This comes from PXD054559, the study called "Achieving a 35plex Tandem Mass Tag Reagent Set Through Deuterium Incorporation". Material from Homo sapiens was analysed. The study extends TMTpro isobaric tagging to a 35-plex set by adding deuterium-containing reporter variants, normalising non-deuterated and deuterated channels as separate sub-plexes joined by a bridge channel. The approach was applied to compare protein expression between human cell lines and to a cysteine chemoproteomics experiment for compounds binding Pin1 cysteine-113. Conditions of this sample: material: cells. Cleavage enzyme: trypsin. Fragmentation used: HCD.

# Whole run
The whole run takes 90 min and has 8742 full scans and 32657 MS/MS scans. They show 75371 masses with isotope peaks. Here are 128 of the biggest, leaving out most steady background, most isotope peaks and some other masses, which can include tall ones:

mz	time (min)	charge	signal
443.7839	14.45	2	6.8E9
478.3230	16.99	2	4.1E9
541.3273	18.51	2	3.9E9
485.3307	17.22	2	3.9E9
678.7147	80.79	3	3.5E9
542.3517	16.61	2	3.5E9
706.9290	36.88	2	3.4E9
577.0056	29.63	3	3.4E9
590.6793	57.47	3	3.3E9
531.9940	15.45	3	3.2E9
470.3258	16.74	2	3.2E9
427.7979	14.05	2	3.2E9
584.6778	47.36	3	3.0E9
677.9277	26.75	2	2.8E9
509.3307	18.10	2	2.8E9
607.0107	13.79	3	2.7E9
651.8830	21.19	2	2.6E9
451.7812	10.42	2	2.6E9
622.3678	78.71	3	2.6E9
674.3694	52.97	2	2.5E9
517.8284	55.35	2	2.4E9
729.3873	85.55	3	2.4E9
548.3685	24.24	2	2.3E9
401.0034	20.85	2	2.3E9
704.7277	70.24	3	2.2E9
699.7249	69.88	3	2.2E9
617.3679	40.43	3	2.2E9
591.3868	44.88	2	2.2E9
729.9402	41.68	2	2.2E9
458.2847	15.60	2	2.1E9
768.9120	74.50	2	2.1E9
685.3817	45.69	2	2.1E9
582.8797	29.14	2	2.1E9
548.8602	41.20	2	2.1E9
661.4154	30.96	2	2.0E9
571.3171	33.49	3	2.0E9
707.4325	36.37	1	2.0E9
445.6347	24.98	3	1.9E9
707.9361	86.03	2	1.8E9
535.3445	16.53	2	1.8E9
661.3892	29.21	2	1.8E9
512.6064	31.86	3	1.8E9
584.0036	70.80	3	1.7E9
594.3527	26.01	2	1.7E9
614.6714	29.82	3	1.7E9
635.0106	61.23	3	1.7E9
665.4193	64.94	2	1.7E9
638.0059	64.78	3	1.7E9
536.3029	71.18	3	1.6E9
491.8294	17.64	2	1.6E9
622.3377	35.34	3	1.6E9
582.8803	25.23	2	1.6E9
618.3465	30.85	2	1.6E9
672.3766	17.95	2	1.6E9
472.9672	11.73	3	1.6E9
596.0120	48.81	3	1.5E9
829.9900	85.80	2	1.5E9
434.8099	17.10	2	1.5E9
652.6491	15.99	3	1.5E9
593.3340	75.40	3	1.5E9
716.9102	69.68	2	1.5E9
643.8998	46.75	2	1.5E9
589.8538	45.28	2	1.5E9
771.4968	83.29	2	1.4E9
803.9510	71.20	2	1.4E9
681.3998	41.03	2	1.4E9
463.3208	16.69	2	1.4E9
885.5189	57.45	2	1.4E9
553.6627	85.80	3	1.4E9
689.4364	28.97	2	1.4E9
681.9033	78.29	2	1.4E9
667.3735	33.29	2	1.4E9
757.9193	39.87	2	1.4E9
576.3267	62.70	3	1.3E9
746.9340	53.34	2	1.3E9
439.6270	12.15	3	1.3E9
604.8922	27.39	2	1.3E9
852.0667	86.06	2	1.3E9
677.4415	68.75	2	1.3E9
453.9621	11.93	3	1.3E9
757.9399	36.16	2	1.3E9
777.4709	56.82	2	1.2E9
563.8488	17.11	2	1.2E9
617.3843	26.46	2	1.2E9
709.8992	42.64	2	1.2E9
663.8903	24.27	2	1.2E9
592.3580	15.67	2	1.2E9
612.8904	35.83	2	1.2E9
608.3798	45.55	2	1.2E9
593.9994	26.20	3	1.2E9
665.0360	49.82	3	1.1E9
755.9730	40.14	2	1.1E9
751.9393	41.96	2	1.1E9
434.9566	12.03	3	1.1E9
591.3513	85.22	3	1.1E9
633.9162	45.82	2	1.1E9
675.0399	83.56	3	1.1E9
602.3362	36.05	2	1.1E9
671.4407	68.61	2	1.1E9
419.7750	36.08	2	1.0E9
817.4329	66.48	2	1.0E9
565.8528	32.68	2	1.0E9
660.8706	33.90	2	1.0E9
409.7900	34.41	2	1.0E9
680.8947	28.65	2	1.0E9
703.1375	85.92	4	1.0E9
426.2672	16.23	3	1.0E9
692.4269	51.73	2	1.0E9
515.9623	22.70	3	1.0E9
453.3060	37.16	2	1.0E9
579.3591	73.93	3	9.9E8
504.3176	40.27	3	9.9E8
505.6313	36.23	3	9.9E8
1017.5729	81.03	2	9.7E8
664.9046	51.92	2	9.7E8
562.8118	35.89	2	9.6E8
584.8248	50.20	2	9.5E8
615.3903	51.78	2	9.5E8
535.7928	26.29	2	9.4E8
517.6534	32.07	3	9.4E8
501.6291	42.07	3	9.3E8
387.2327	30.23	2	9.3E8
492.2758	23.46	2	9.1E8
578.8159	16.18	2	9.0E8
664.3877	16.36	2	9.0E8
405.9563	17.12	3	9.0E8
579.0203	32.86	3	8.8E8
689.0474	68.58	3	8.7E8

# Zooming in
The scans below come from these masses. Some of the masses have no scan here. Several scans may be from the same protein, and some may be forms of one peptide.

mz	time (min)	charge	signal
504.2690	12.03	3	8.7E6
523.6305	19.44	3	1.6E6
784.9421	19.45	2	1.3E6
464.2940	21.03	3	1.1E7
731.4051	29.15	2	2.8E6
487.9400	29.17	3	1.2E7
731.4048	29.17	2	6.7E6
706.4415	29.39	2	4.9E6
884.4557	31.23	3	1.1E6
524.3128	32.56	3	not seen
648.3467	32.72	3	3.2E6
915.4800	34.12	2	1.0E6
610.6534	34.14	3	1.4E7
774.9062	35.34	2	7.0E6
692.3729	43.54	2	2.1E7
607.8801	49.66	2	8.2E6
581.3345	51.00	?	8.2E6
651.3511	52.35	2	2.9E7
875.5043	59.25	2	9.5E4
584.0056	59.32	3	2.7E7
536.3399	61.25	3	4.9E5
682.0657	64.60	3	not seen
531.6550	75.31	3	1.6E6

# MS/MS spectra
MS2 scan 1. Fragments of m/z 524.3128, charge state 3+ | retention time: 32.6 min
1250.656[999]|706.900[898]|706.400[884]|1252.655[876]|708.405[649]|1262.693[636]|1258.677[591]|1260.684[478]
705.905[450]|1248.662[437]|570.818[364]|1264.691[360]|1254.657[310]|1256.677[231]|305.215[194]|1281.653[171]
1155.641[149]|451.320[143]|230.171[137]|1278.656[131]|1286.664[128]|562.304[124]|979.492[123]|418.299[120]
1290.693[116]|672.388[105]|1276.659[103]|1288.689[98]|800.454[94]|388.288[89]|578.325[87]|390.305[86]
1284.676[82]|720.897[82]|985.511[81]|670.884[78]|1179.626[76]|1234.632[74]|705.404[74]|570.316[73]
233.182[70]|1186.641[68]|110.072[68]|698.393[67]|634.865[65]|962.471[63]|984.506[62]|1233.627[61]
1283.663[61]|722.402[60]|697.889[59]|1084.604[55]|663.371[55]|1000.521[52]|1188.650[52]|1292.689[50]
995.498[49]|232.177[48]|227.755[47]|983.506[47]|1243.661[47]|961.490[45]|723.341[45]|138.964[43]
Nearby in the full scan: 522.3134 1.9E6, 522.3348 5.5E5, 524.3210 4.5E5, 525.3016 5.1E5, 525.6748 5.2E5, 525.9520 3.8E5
Assignment: no reliable match

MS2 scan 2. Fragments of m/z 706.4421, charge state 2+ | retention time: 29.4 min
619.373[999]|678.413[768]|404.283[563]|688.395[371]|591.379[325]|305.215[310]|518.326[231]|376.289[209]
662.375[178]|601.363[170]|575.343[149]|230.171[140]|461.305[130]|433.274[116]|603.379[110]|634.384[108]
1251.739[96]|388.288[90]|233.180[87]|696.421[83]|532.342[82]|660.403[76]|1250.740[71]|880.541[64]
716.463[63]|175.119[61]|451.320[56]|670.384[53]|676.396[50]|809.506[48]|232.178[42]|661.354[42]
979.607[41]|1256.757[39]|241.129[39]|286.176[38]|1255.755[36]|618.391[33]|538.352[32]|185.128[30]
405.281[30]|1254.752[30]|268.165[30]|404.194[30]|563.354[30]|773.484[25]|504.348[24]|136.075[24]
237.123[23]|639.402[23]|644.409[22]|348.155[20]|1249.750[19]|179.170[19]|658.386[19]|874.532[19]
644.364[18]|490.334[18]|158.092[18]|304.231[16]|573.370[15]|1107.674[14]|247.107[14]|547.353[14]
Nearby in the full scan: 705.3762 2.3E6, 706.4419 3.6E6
Assignment: [TMTpro]-QVALGTSK[TMTpro]
Probability: 99%
Explained peaks:
y1	451.32
y2	538.35
y3	639.40
y4	696.42
y5	809.51
y6	880.54
y7	979.61
b1	433.27
b2	532.34
b3	603.38
b4	716.46
b5	773.48
b6	874.53
y4-H2O	678.41
a1	405.28
a2	504.35
tag ion	305.22

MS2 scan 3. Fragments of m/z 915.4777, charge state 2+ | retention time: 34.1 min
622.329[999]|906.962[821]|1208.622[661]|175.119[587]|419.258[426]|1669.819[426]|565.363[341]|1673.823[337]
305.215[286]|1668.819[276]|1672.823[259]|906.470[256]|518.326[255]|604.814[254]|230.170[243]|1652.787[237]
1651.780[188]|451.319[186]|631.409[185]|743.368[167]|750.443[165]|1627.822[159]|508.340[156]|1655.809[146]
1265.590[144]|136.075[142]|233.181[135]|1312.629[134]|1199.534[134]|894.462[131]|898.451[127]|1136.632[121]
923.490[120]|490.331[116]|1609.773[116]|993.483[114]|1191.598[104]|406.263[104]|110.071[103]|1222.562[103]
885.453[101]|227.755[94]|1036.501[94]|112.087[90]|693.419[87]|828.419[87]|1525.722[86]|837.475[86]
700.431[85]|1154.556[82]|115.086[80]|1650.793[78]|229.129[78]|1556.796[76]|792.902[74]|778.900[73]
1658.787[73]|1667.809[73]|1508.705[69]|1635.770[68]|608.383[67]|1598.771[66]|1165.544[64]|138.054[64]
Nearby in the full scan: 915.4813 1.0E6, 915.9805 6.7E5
Assignment: [TMTpro]-FRGEEGLDYGGVAR
Probability: 99%
Explained peaks:
y1	175.12
y6	622.33
y10	1036.50
y11	1165.54
y12	1222.56
b2	608.38
b5	923.49
b8	1208.62
b8(2+)	604.81
b11(2+)	743.37
b12(2+)	792.90
b13(2+)	828.42
y2-NH3	229.13
b8-NH3	1191.60
p-H2O(2+)	906.47
p-NH3(2+)	906.96
imm. R-NH3	112.09
imm. Y	136.08
tag ion	305.22

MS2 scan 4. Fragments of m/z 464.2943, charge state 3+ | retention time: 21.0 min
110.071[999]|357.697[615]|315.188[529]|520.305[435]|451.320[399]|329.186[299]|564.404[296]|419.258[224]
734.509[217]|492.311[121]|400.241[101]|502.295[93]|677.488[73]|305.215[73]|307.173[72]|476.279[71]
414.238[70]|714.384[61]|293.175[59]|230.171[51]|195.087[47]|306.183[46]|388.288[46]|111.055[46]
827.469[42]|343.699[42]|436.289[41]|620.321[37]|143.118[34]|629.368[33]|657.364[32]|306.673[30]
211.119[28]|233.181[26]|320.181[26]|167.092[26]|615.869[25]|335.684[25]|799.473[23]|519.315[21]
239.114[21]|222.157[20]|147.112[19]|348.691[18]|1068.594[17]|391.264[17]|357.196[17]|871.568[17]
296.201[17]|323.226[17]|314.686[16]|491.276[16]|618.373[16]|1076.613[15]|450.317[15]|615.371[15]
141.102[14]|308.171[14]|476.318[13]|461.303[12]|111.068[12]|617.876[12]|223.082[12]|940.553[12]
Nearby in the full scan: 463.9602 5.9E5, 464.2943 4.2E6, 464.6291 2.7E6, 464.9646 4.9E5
Assignment: [TMTpro]-NTHGLIK[TMTpro]
Probability: 99%
Explained peaks:
y1	451.32
y2	564.40
y3	677.49
y4	734.51
y5	871.57
y5(2+)	436.29
b1	419.26
b2	520.31
b3	657.36
b3(2+)	329.19
b4	714.38
b4(2+)	357.70
b5	827.47
b5(2+)	414.24
b6	940.55
b2-H2O	502.30
b3-H2O(2+)	320.18
b4-H2O(2+)	348.69
a1	391.26
a2	492.31
a3	629.37
a5	799.47
internal HG-CO	167.09
internal HG	195.09
internal TH-CO	211.12
internal TH	239.11
internal HGL	308.17
imm. H	110.07
tag ion	305.22

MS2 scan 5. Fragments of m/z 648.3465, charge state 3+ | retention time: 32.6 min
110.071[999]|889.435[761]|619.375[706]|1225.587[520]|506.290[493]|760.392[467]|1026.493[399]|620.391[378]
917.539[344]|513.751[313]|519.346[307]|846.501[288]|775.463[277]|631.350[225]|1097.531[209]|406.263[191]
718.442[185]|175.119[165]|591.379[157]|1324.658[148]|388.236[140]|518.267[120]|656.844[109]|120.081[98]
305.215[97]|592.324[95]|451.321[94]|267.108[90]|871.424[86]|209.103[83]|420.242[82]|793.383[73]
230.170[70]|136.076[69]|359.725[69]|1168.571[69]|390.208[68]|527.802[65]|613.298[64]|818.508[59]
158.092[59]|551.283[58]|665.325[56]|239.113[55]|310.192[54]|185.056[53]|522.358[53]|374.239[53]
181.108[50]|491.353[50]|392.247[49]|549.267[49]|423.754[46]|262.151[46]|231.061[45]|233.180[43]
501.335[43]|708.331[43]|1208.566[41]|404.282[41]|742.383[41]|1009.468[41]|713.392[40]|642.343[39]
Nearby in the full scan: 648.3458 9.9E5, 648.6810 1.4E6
Assignment: [TMTpro]-SNLVGAAHEELQQSR
Probability: 99%
Explained peaks:
y1	175.12
y2	262.15
y3	390.21
y4	518.27
y5	631.35
y6	760.39
y7	889.44
y8	1026.49
y8(2+)	513.75
y9	1097.53
y9(2+)	549.27
y10	1168.57
y11	1225.59
y11(2+)	613.30
y12	1324.66
b1	392.25
b2	506.29
b3	619.38
b4	718.44
b5	775.46
b6	846.50
b7	917.54
b8(2+)	527.80
b9(2+)	592.32
b10(2+)	656.84
b11(2+)	713.39
y1-NH3	158.09
y6-H2O	742.38
y7-H2O	871.42
y8-NH3	1009.47
y11-NH3	1208.57
a3	591.38
a6	818.51
p-H2O(3+)	642.34
internal AH-CO	181.11
internal AH	209.10
internal HE-CO	239.11
internal HE	267.11
imm. H	110.07
tag ion	305.22

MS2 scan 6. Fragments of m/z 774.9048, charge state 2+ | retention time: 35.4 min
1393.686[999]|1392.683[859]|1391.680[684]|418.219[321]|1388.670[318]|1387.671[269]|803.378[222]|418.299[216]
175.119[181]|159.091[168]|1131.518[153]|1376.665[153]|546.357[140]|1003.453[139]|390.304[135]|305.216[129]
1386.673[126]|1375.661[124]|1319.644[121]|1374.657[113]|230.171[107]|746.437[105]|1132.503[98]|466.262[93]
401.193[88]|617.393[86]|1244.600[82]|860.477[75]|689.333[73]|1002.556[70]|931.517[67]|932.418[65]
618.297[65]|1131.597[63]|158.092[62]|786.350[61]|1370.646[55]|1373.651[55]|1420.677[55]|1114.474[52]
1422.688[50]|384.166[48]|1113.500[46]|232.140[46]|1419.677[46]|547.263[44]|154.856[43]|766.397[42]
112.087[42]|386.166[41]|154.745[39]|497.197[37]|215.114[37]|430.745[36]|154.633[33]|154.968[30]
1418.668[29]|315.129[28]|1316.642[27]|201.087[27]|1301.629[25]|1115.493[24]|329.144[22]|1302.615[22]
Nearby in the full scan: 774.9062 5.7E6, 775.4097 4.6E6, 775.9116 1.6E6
Assignment: [TMTpro]-LQAENAAEWGR
Probability: 99%
Explained peaks:
y1	175.12
y2	232.14
y3	418.22
y4	547.26
y5	618.30
y6	689.33
y7	803.38
y8	932.42
y9	1003.45
y10	1131.52
b1	418.30
b2	546.36
b3	617.39
b4	746.44
b5	860.48
b6	931.52
b7	1002.56
b8	1131.60
y1-NH3	158.09
y2-NH3	215.11
y3-NH3	401.19
y7-NH3	786.35
y10-H2O	1113.50
a1	390.30
p-NH3(2+)	766.40
internal AEN	315.13
internal QAE	329.14
internal AENA	386.17
imm. R-NH3	112.09
imm. W	159.09
tag ion	305.22

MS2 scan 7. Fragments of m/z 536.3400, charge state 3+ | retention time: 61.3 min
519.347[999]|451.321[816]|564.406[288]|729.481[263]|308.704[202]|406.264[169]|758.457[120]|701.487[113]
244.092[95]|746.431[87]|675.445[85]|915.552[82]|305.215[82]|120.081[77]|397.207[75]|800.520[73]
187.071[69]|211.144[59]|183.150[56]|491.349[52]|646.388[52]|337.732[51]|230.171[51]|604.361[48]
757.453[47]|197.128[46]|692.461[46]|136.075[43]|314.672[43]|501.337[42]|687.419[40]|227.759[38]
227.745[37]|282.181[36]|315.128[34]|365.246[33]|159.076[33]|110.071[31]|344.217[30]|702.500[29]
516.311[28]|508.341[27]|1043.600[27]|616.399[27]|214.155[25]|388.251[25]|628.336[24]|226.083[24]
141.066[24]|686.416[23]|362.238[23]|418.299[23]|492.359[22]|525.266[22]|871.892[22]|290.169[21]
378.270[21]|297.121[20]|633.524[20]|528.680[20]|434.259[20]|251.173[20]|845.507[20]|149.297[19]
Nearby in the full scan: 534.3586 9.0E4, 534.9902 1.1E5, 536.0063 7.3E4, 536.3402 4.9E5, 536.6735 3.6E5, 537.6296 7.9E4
Assignment: [TMTpro]-TLPLADQIK[TMTpro]
Probability: 99%
Explained peaks:
y1	451.32
y2	564.41
y3	692.46
b1	406.26
b2	519.35
b3	616.40
b4	729.48
b5	800.52
b6	915.55
b7	1043.60
y3-NH3	675.45
b2-H2O	501.34
a1	378.27
a2	491.35
a4	701.49
internal AD-CO	159.08
internal LP-CO	183.15
internal AD	187.07
internal LP	211.14
internal DQ	244.09
internal PLA	282.18
internal ADQ	315.13
internal PLAD	397.21
internal PLADQ	525.27
tag ion	305.22

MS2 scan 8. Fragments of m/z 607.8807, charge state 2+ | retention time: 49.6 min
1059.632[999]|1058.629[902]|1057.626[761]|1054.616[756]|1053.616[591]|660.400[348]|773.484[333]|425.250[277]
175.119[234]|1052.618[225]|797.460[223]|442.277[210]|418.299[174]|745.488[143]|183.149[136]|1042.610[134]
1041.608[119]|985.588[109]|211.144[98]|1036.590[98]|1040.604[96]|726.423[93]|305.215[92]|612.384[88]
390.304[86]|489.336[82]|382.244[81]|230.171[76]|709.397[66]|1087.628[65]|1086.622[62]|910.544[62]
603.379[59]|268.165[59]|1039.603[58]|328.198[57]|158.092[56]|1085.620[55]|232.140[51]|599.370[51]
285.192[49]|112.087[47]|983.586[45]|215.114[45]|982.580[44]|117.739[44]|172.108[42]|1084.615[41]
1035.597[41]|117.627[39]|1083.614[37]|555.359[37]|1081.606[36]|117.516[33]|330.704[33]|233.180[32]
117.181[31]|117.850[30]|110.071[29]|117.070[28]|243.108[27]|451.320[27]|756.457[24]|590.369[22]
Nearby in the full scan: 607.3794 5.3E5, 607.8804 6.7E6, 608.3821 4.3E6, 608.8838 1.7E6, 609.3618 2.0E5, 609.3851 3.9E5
Assignment: [TMTpro]-LANGLPLGR
Probability: 99%
Explained peaks:
y1	175.12
y2	232.14
y4	442.28
y5	555.36
y6	612.38
y7	726.42
y8	797.46
b1	418.30
b2	489.34
b3	603.38
b4	660.40
b5	773.48
y1-NH3	158.09
y2-NH3	215.11
y3-NH3	328.20
y4-NH3	425.25
y7-NH3	709.40
b5-NH3	756.46
a1	390.30
a5	745.49
p-NH3(2+)	599.37
internal ANG	243.11
internal GLP	268.17
imm. R-NH3	112.09
tag ion	305.22

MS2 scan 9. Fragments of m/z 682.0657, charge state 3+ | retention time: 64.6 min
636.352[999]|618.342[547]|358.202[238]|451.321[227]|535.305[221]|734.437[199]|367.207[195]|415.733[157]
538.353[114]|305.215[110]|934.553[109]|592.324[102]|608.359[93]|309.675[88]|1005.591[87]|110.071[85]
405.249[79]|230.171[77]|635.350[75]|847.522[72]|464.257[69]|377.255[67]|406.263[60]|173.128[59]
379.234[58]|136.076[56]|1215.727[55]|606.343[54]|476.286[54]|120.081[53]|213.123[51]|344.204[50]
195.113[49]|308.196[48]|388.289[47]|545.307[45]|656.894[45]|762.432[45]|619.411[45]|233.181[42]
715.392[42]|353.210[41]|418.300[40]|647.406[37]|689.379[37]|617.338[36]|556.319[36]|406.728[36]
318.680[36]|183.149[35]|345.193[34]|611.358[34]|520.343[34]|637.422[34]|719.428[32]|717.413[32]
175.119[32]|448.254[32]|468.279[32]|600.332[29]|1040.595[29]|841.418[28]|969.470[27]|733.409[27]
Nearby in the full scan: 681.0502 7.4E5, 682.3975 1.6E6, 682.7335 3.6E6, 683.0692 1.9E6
Assignment: [TMTpro]-TETPPPLAS[Dehydrated]LNVSK[TMTpro]
Probability: 90%
Explained peaks:
y1	451.32
y2	538.35
y3	637.42
b1	406.26
b2	535.31
b3	636.35
b4	733.41
b7	1040.60
y2-H2O	520.34
y3-H2O	619.41
y4-NH3	734.44
y5-NH3	847.52
b3-H2O	618.34
b4-H2O	715.39
a3	608.36
internal PP	195.11
internal PPL	308.20
internal PPLA	379.23
internal PPPL	405.25
internal PPLAS[Dehydrated]	448.25
internal PPPLA	476.29
internal PPPLAS[Dehydrated]	545.31
tag ion	305.22

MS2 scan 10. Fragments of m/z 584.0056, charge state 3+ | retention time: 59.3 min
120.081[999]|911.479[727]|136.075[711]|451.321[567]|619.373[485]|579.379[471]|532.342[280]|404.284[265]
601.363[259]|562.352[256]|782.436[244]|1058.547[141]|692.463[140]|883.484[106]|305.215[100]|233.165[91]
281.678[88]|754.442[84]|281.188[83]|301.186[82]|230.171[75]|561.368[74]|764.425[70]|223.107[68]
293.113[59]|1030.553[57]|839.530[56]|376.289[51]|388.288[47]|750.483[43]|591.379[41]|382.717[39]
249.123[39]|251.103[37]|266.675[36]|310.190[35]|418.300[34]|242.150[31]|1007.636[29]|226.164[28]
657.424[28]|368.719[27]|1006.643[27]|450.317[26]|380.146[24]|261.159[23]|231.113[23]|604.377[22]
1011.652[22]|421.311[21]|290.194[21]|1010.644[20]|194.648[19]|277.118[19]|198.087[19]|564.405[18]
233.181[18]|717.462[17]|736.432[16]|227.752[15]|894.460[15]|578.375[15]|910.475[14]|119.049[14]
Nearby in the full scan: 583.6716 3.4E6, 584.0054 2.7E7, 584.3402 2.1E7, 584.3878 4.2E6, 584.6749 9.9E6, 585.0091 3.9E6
Assignment: [TMTpro]-VQSYEFLQK[TMTpro]
Probability: 99%
Explained peaks:
y1	451.32
y1(2+)	226.16
y2	579.38
y2(2+)	290.19
y3	692.46
y4	839.53
b1	404.28
b2	532.34
b3	619.37
b4	782.44
b5	911.48
b6	1058.55
y2-H2O	561.37
y2-NH3	562.35
y2-NH3(2+)	281.68
b3-H2O	601.36
b4-H2O	764.43
b5-NH3	894.46
a1	376.29
a3	591.38
a4	754.44
a5	883.48
a6	1030.55
internal SY-CO	223.11
internal FL-CO	233.17
internal LQ	242.15
internal EF-CO	249.12
internal SY	251.10
internal FL	261.16
internal EF	277.12
internal YE	293.11
internal SYE	380.15
imm. F	120.08
imm. Y	136.08
tag ion	305.22

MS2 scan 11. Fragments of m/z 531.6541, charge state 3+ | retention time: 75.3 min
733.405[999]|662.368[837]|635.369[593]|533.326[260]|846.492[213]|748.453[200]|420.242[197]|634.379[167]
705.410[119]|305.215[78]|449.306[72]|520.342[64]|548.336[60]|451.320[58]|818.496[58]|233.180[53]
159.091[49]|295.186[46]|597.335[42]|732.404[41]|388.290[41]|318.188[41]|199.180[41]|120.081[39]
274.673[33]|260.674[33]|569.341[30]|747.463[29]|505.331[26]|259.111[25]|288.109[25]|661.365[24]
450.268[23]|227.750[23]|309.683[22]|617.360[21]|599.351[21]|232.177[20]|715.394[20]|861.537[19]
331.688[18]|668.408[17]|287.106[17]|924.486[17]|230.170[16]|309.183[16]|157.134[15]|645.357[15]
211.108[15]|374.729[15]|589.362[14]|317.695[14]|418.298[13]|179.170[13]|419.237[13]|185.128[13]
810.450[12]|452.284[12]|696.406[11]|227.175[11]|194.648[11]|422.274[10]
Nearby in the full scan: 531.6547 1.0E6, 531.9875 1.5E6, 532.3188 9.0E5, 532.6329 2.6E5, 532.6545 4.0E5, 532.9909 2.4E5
Assignment: [TMTpro]-DLEALLNS[Dehydrated]K[TMTpro]
Probability: 90%
Explained peaks:
y1	451.32
y2	520.34
y2(2+)	260.67
y3	634.38
y3(2+)	317.70
y4	747.46
b1	420.24
b2	533.33
b3	662.37
b4	733.41
b5	846.49
y3-NH3	617.36
y3-NH3(2+)	309.18
b4-H2O	715.39
a2	505.33
a4	705.41
a5	818.50
internal AL-CO	157.13
internal AL	185.13
internal LL-CO	199.18
internal LL	227.18
tag ion	305.22

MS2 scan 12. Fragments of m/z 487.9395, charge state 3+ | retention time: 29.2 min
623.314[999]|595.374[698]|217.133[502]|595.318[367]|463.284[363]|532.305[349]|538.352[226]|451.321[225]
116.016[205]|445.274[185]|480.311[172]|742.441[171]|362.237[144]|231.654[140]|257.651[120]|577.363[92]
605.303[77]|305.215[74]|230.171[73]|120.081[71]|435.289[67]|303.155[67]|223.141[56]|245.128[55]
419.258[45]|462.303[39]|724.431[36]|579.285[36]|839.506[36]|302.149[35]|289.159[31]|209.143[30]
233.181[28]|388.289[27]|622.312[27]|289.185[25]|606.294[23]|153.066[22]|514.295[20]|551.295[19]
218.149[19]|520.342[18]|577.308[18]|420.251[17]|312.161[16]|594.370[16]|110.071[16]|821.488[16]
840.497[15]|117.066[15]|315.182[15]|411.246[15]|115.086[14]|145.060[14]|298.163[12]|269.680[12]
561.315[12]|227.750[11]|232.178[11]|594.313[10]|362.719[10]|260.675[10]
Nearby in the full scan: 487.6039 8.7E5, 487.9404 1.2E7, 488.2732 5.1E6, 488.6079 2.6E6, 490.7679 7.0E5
Assignment: [TMTpro]-GTC[Carbamidomethyl]PFGSK[TMTpro]
Probability: 99%
Explained peaks:
y1	451.32
y2	538.35
y2(2+)	269.68
y3	595.37
y4	742.44
y5(2+)	420.25
b1	362.24
b2	463.28
b3	623.31
y2-H2O	520.34
y2-H2O(2+)	260.68
y3-H2O	577.36
y3-H2O(2+)	289.19
y4-H2O	724.43
y4-H2O(2+)	362.72
y5-H2O	821.49
y5-H2O(2+)	411.25
b2-H2O	445.27
b3-H2O	605.30
a2	435.29
a3	595.32
internal GS-CO	117.07
internal GS	145.06
internal PF-CO	217.13
internal PF	245.13
internal PFG	302.15
imm. F	120.08
tag ion	305.22

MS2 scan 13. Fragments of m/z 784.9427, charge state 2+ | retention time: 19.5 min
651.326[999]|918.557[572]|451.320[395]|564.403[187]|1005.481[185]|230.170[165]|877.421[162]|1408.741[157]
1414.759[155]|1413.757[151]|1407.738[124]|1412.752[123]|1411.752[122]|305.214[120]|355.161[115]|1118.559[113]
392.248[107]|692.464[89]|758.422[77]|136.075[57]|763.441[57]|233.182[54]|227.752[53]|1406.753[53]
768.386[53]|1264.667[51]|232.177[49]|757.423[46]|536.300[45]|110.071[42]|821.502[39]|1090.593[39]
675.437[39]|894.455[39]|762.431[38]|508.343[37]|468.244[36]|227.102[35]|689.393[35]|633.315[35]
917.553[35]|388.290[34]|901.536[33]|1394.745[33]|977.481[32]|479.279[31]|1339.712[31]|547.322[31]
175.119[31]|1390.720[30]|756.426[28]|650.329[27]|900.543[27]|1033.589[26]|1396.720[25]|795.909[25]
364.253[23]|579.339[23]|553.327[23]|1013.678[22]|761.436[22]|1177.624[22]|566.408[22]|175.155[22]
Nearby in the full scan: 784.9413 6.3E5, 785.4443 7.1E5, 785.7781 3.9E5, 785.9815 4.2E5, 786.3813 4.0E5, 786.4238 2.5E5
Assignment: [TMTpro]-SSGDPEQIK[TMTpro]
Probability: 99%
Explained peaks:
y1	451.32
y2	564.40
y3	692.46
y4	821.50
y5	918.56
y6	1033.59
y7	1090.59
y8	1177.62
b1	392.25
b2	479.28
b3	536.30
b4	651.33
b6	877.42
b7	1005.48
b8	1118.56
y3-NH3	675.44
y5-H2O	900.54
y5-NH3	901.54
b4-H2O	633.32
a1	364.25
a7	977.48
internal PE	227.10
internal PEQ	355.16
internal PEQI	468.24
tag ion	305.21

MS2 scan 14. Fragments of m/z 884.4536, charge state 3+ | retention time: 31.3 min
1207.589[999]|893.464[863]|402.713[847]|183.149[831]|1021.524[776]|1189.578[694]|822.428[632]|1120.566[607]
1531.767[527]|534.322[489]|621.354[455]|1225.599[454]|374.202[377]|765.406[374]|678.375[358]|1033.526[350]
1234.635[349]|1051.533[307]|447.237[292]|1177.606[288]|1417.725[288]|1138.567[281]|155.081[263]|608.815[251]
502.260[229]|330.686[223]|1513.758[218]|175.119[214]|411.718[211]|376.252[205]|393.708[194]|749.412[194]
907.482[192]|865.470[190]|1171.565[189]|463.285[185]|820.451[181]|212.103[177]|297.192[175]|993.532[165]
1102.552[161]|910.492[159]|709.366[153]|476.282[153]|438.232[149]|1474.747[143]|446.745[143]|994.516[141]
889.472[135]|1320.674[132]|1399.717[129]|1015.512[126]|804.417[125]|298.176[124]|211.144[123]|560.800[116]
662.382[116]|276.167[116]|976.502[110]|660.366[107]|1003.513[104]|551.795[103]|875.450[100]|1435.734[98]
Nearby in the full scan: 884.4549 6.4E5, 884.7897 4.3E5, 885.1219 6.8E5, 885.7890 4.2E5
Assignment: unidentified

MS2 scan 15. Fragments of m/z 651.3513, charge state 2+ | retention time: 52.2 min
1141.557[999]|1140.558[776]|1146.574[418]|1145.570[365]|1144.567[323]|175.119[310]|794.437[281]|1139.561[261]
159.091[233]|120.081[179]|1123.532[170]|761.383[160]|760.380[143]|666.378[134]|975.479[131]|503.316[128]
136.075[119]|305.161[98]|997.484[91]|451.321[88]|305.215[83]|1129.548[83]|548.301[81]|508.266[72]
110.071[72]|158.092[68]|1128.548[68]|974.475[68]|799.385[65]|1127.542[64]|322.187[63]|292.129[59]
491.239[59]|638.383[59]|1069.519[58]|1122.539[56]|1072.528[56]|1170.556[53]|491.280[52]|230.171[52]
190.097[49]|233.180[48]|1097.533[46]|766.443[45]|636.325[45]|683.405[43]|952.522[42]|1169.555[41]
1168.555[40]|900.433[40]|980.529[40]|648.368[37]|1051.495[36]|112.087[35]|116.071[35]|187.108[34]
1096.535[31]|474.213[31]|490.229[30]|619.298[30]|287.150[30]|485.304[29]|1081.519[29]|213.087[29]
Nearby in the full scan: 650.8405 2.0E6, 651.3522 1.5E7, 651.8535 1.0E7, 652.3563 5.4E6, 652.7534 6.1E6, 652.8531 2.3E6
Assignment: [TMTpro]-PTYQWFR
Probability: 99%
Explained peaks:
y1	175.12
y2	322.19
y3	508.27
y4	636.33
y5	799.39
y6	900.43
b2	503.32
b3	666.38
b4	794.44
y1-NH3	158.09
y2-NH3	305.16
y3-NH3	491.24
y4-NH3	619.30
b2-H2O	485.30
b3-H2O	648.37
a3	638.38
a4	766.44
imm. R-NH3	112.09
imm. F	120.08
imm. Y	136.08
imm. W	159.09
tag ion	305.22

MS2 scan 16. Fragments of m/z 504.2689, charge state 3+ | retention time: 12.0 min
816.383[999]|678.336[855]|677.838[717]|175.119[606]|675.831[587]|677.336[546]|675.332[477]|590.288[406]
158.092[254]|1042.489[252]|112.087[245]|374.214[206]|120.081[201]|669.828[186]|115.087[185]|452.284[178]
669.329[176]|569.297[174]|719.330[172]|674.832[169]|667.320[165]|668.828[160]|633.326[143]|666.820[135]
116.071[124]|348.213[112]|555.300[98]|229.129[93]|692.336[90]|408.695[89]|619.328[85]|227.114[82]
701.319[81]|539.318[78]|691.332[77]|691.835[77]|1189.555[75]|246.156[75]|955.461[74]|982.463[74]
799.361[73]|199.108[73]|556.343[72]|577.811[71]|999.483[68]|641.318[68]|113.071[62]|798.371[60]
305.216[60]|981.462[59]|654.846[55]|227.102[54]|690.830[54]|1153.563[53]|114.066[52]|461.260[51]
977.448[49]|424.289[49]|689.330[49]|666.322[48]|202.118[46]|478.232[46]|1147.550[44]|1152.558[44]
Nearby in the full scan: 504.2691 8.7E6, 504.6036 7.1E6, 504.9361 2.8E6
Assignment: [TMTpro]-FSRPESEQAR
Probability: 99%
Explained peaks:
y1	175.12
y2	246.16
y3	374.21
y5	590.29
y6	719.33
y7	816.38
y7(2+)	408.70
b1	452.28
b2	539.32
b3(2+)	348.21
b5(2+)	461.26
b7(2+)	569.30
b8(2+)	633.33
y1-NH3	158.09
y2-NH3	229.13
y6-H2O	701.32
y7-H2O	798.37
y7-NH3	799.36
y8-NH3	955.46
y8-NH3(2+)	478.23
y9-NH3	1042.49
a1	424.29
internal PE-CO	199.11
internal PE	227.10
imm. R-NH3	112.09
imm. F	120.08
tag ion	305.22

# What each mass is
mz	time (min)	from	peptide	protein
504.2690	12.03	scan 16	[TMTpro]-FSRPESEQAR	POLR3E
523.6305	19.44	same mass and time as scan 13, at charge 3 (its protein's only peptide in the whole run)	[TMTpro]-SSGDPEQIK[TMTpro]	RIOK2 (rests on one peptide)
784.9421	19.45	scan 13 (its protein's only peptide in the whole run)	[TMTpro]-SSGDPEQIK[TMTpro]	RIOK2 (rests on one peptide)
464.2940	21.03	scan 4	[TMTpro]-NTHGLIK[TMTpro]	FOCAD
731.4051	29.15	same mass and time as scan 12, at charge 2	[TMTpro]-GTC[Carbamidomethyl]PFGSK[TMTpro]	MKRN2
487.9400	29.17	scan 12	[TMTpro]-GTC[Carbamidomethyl]PFGSK[TMTpro]	MKRN2
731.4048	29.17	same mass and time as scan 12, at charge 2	[TMTpro]-GTC[Carbamidomethyl]PFGSK[TMTpro]	MKRN2
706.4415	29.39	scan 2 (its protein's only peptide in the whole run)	[TMTpro]-QVALGTSK[TMTpro]	TOP1MT (rests on one peptide)
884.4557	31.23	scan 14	not assigned	-
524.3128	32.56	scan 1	not assigned	-
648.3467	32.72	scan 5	[TMTpro]-SNLVGAAHEELQQSR	LMNA
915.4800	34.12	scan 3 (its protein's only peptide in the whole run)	[TMTpro]-FRGEEGLDYGGVAR	SMURF1 (or a close relative) (rests on one peptide)
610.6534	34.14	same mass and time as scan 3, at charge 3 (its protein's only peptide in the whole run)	[TMTpro]-FRGEEGLDYGGVAR	SMURF1 (or a close relative) (rests on one peptide)
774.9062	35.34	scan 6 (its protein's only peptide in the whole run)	[TMTpro]-LQAENAAEWGR	CCDC102A (rests on one peptide)
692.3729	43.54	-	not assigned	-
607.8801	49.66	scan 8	[TMTpro]-LANGLPLGR	POLR3E
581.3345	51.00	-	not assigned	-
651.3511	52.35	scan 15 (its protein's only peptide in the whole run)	[TMTpro]-PTYQWFR	PTK7 (rests on one peptide)
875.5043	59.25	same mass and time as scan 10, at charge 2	[TMTpro]-VQSYEFLQK[TMTpro]	POLR3E
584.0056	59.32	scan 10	[TMTpro]-VQSYEFLQK[TMTpro]	POLR3E
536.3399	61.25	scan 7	[TMTpro]-TLPLADQIK[TMTpro]	POLR3E
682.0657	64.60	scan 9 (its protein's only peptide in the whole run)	[TMTpro]-TETPPPLAS[Dehydrated]LNVSK[TMTpro]	LSM12 (rests on one peptide)
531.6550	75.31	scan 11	[TMTpro]-DLEALLNS[Dehydrated]K[TMTpro]	LMNA

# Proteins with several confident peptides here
- Scans 5 and 11: 2 peptides of Prelamin-A/C (LMNA, P02545). These scans cover residues 136-144 and 282-296 of its 664 residues.
- Scans 7, 8, 10 and 16: 4 peptides of DNA-directed RNA polymerase III subunit RPC5 (POLR3E, Q9NVU0). These scans cover residues 177-186, 190-198, 275-283 and 530-538 of its 708 residues.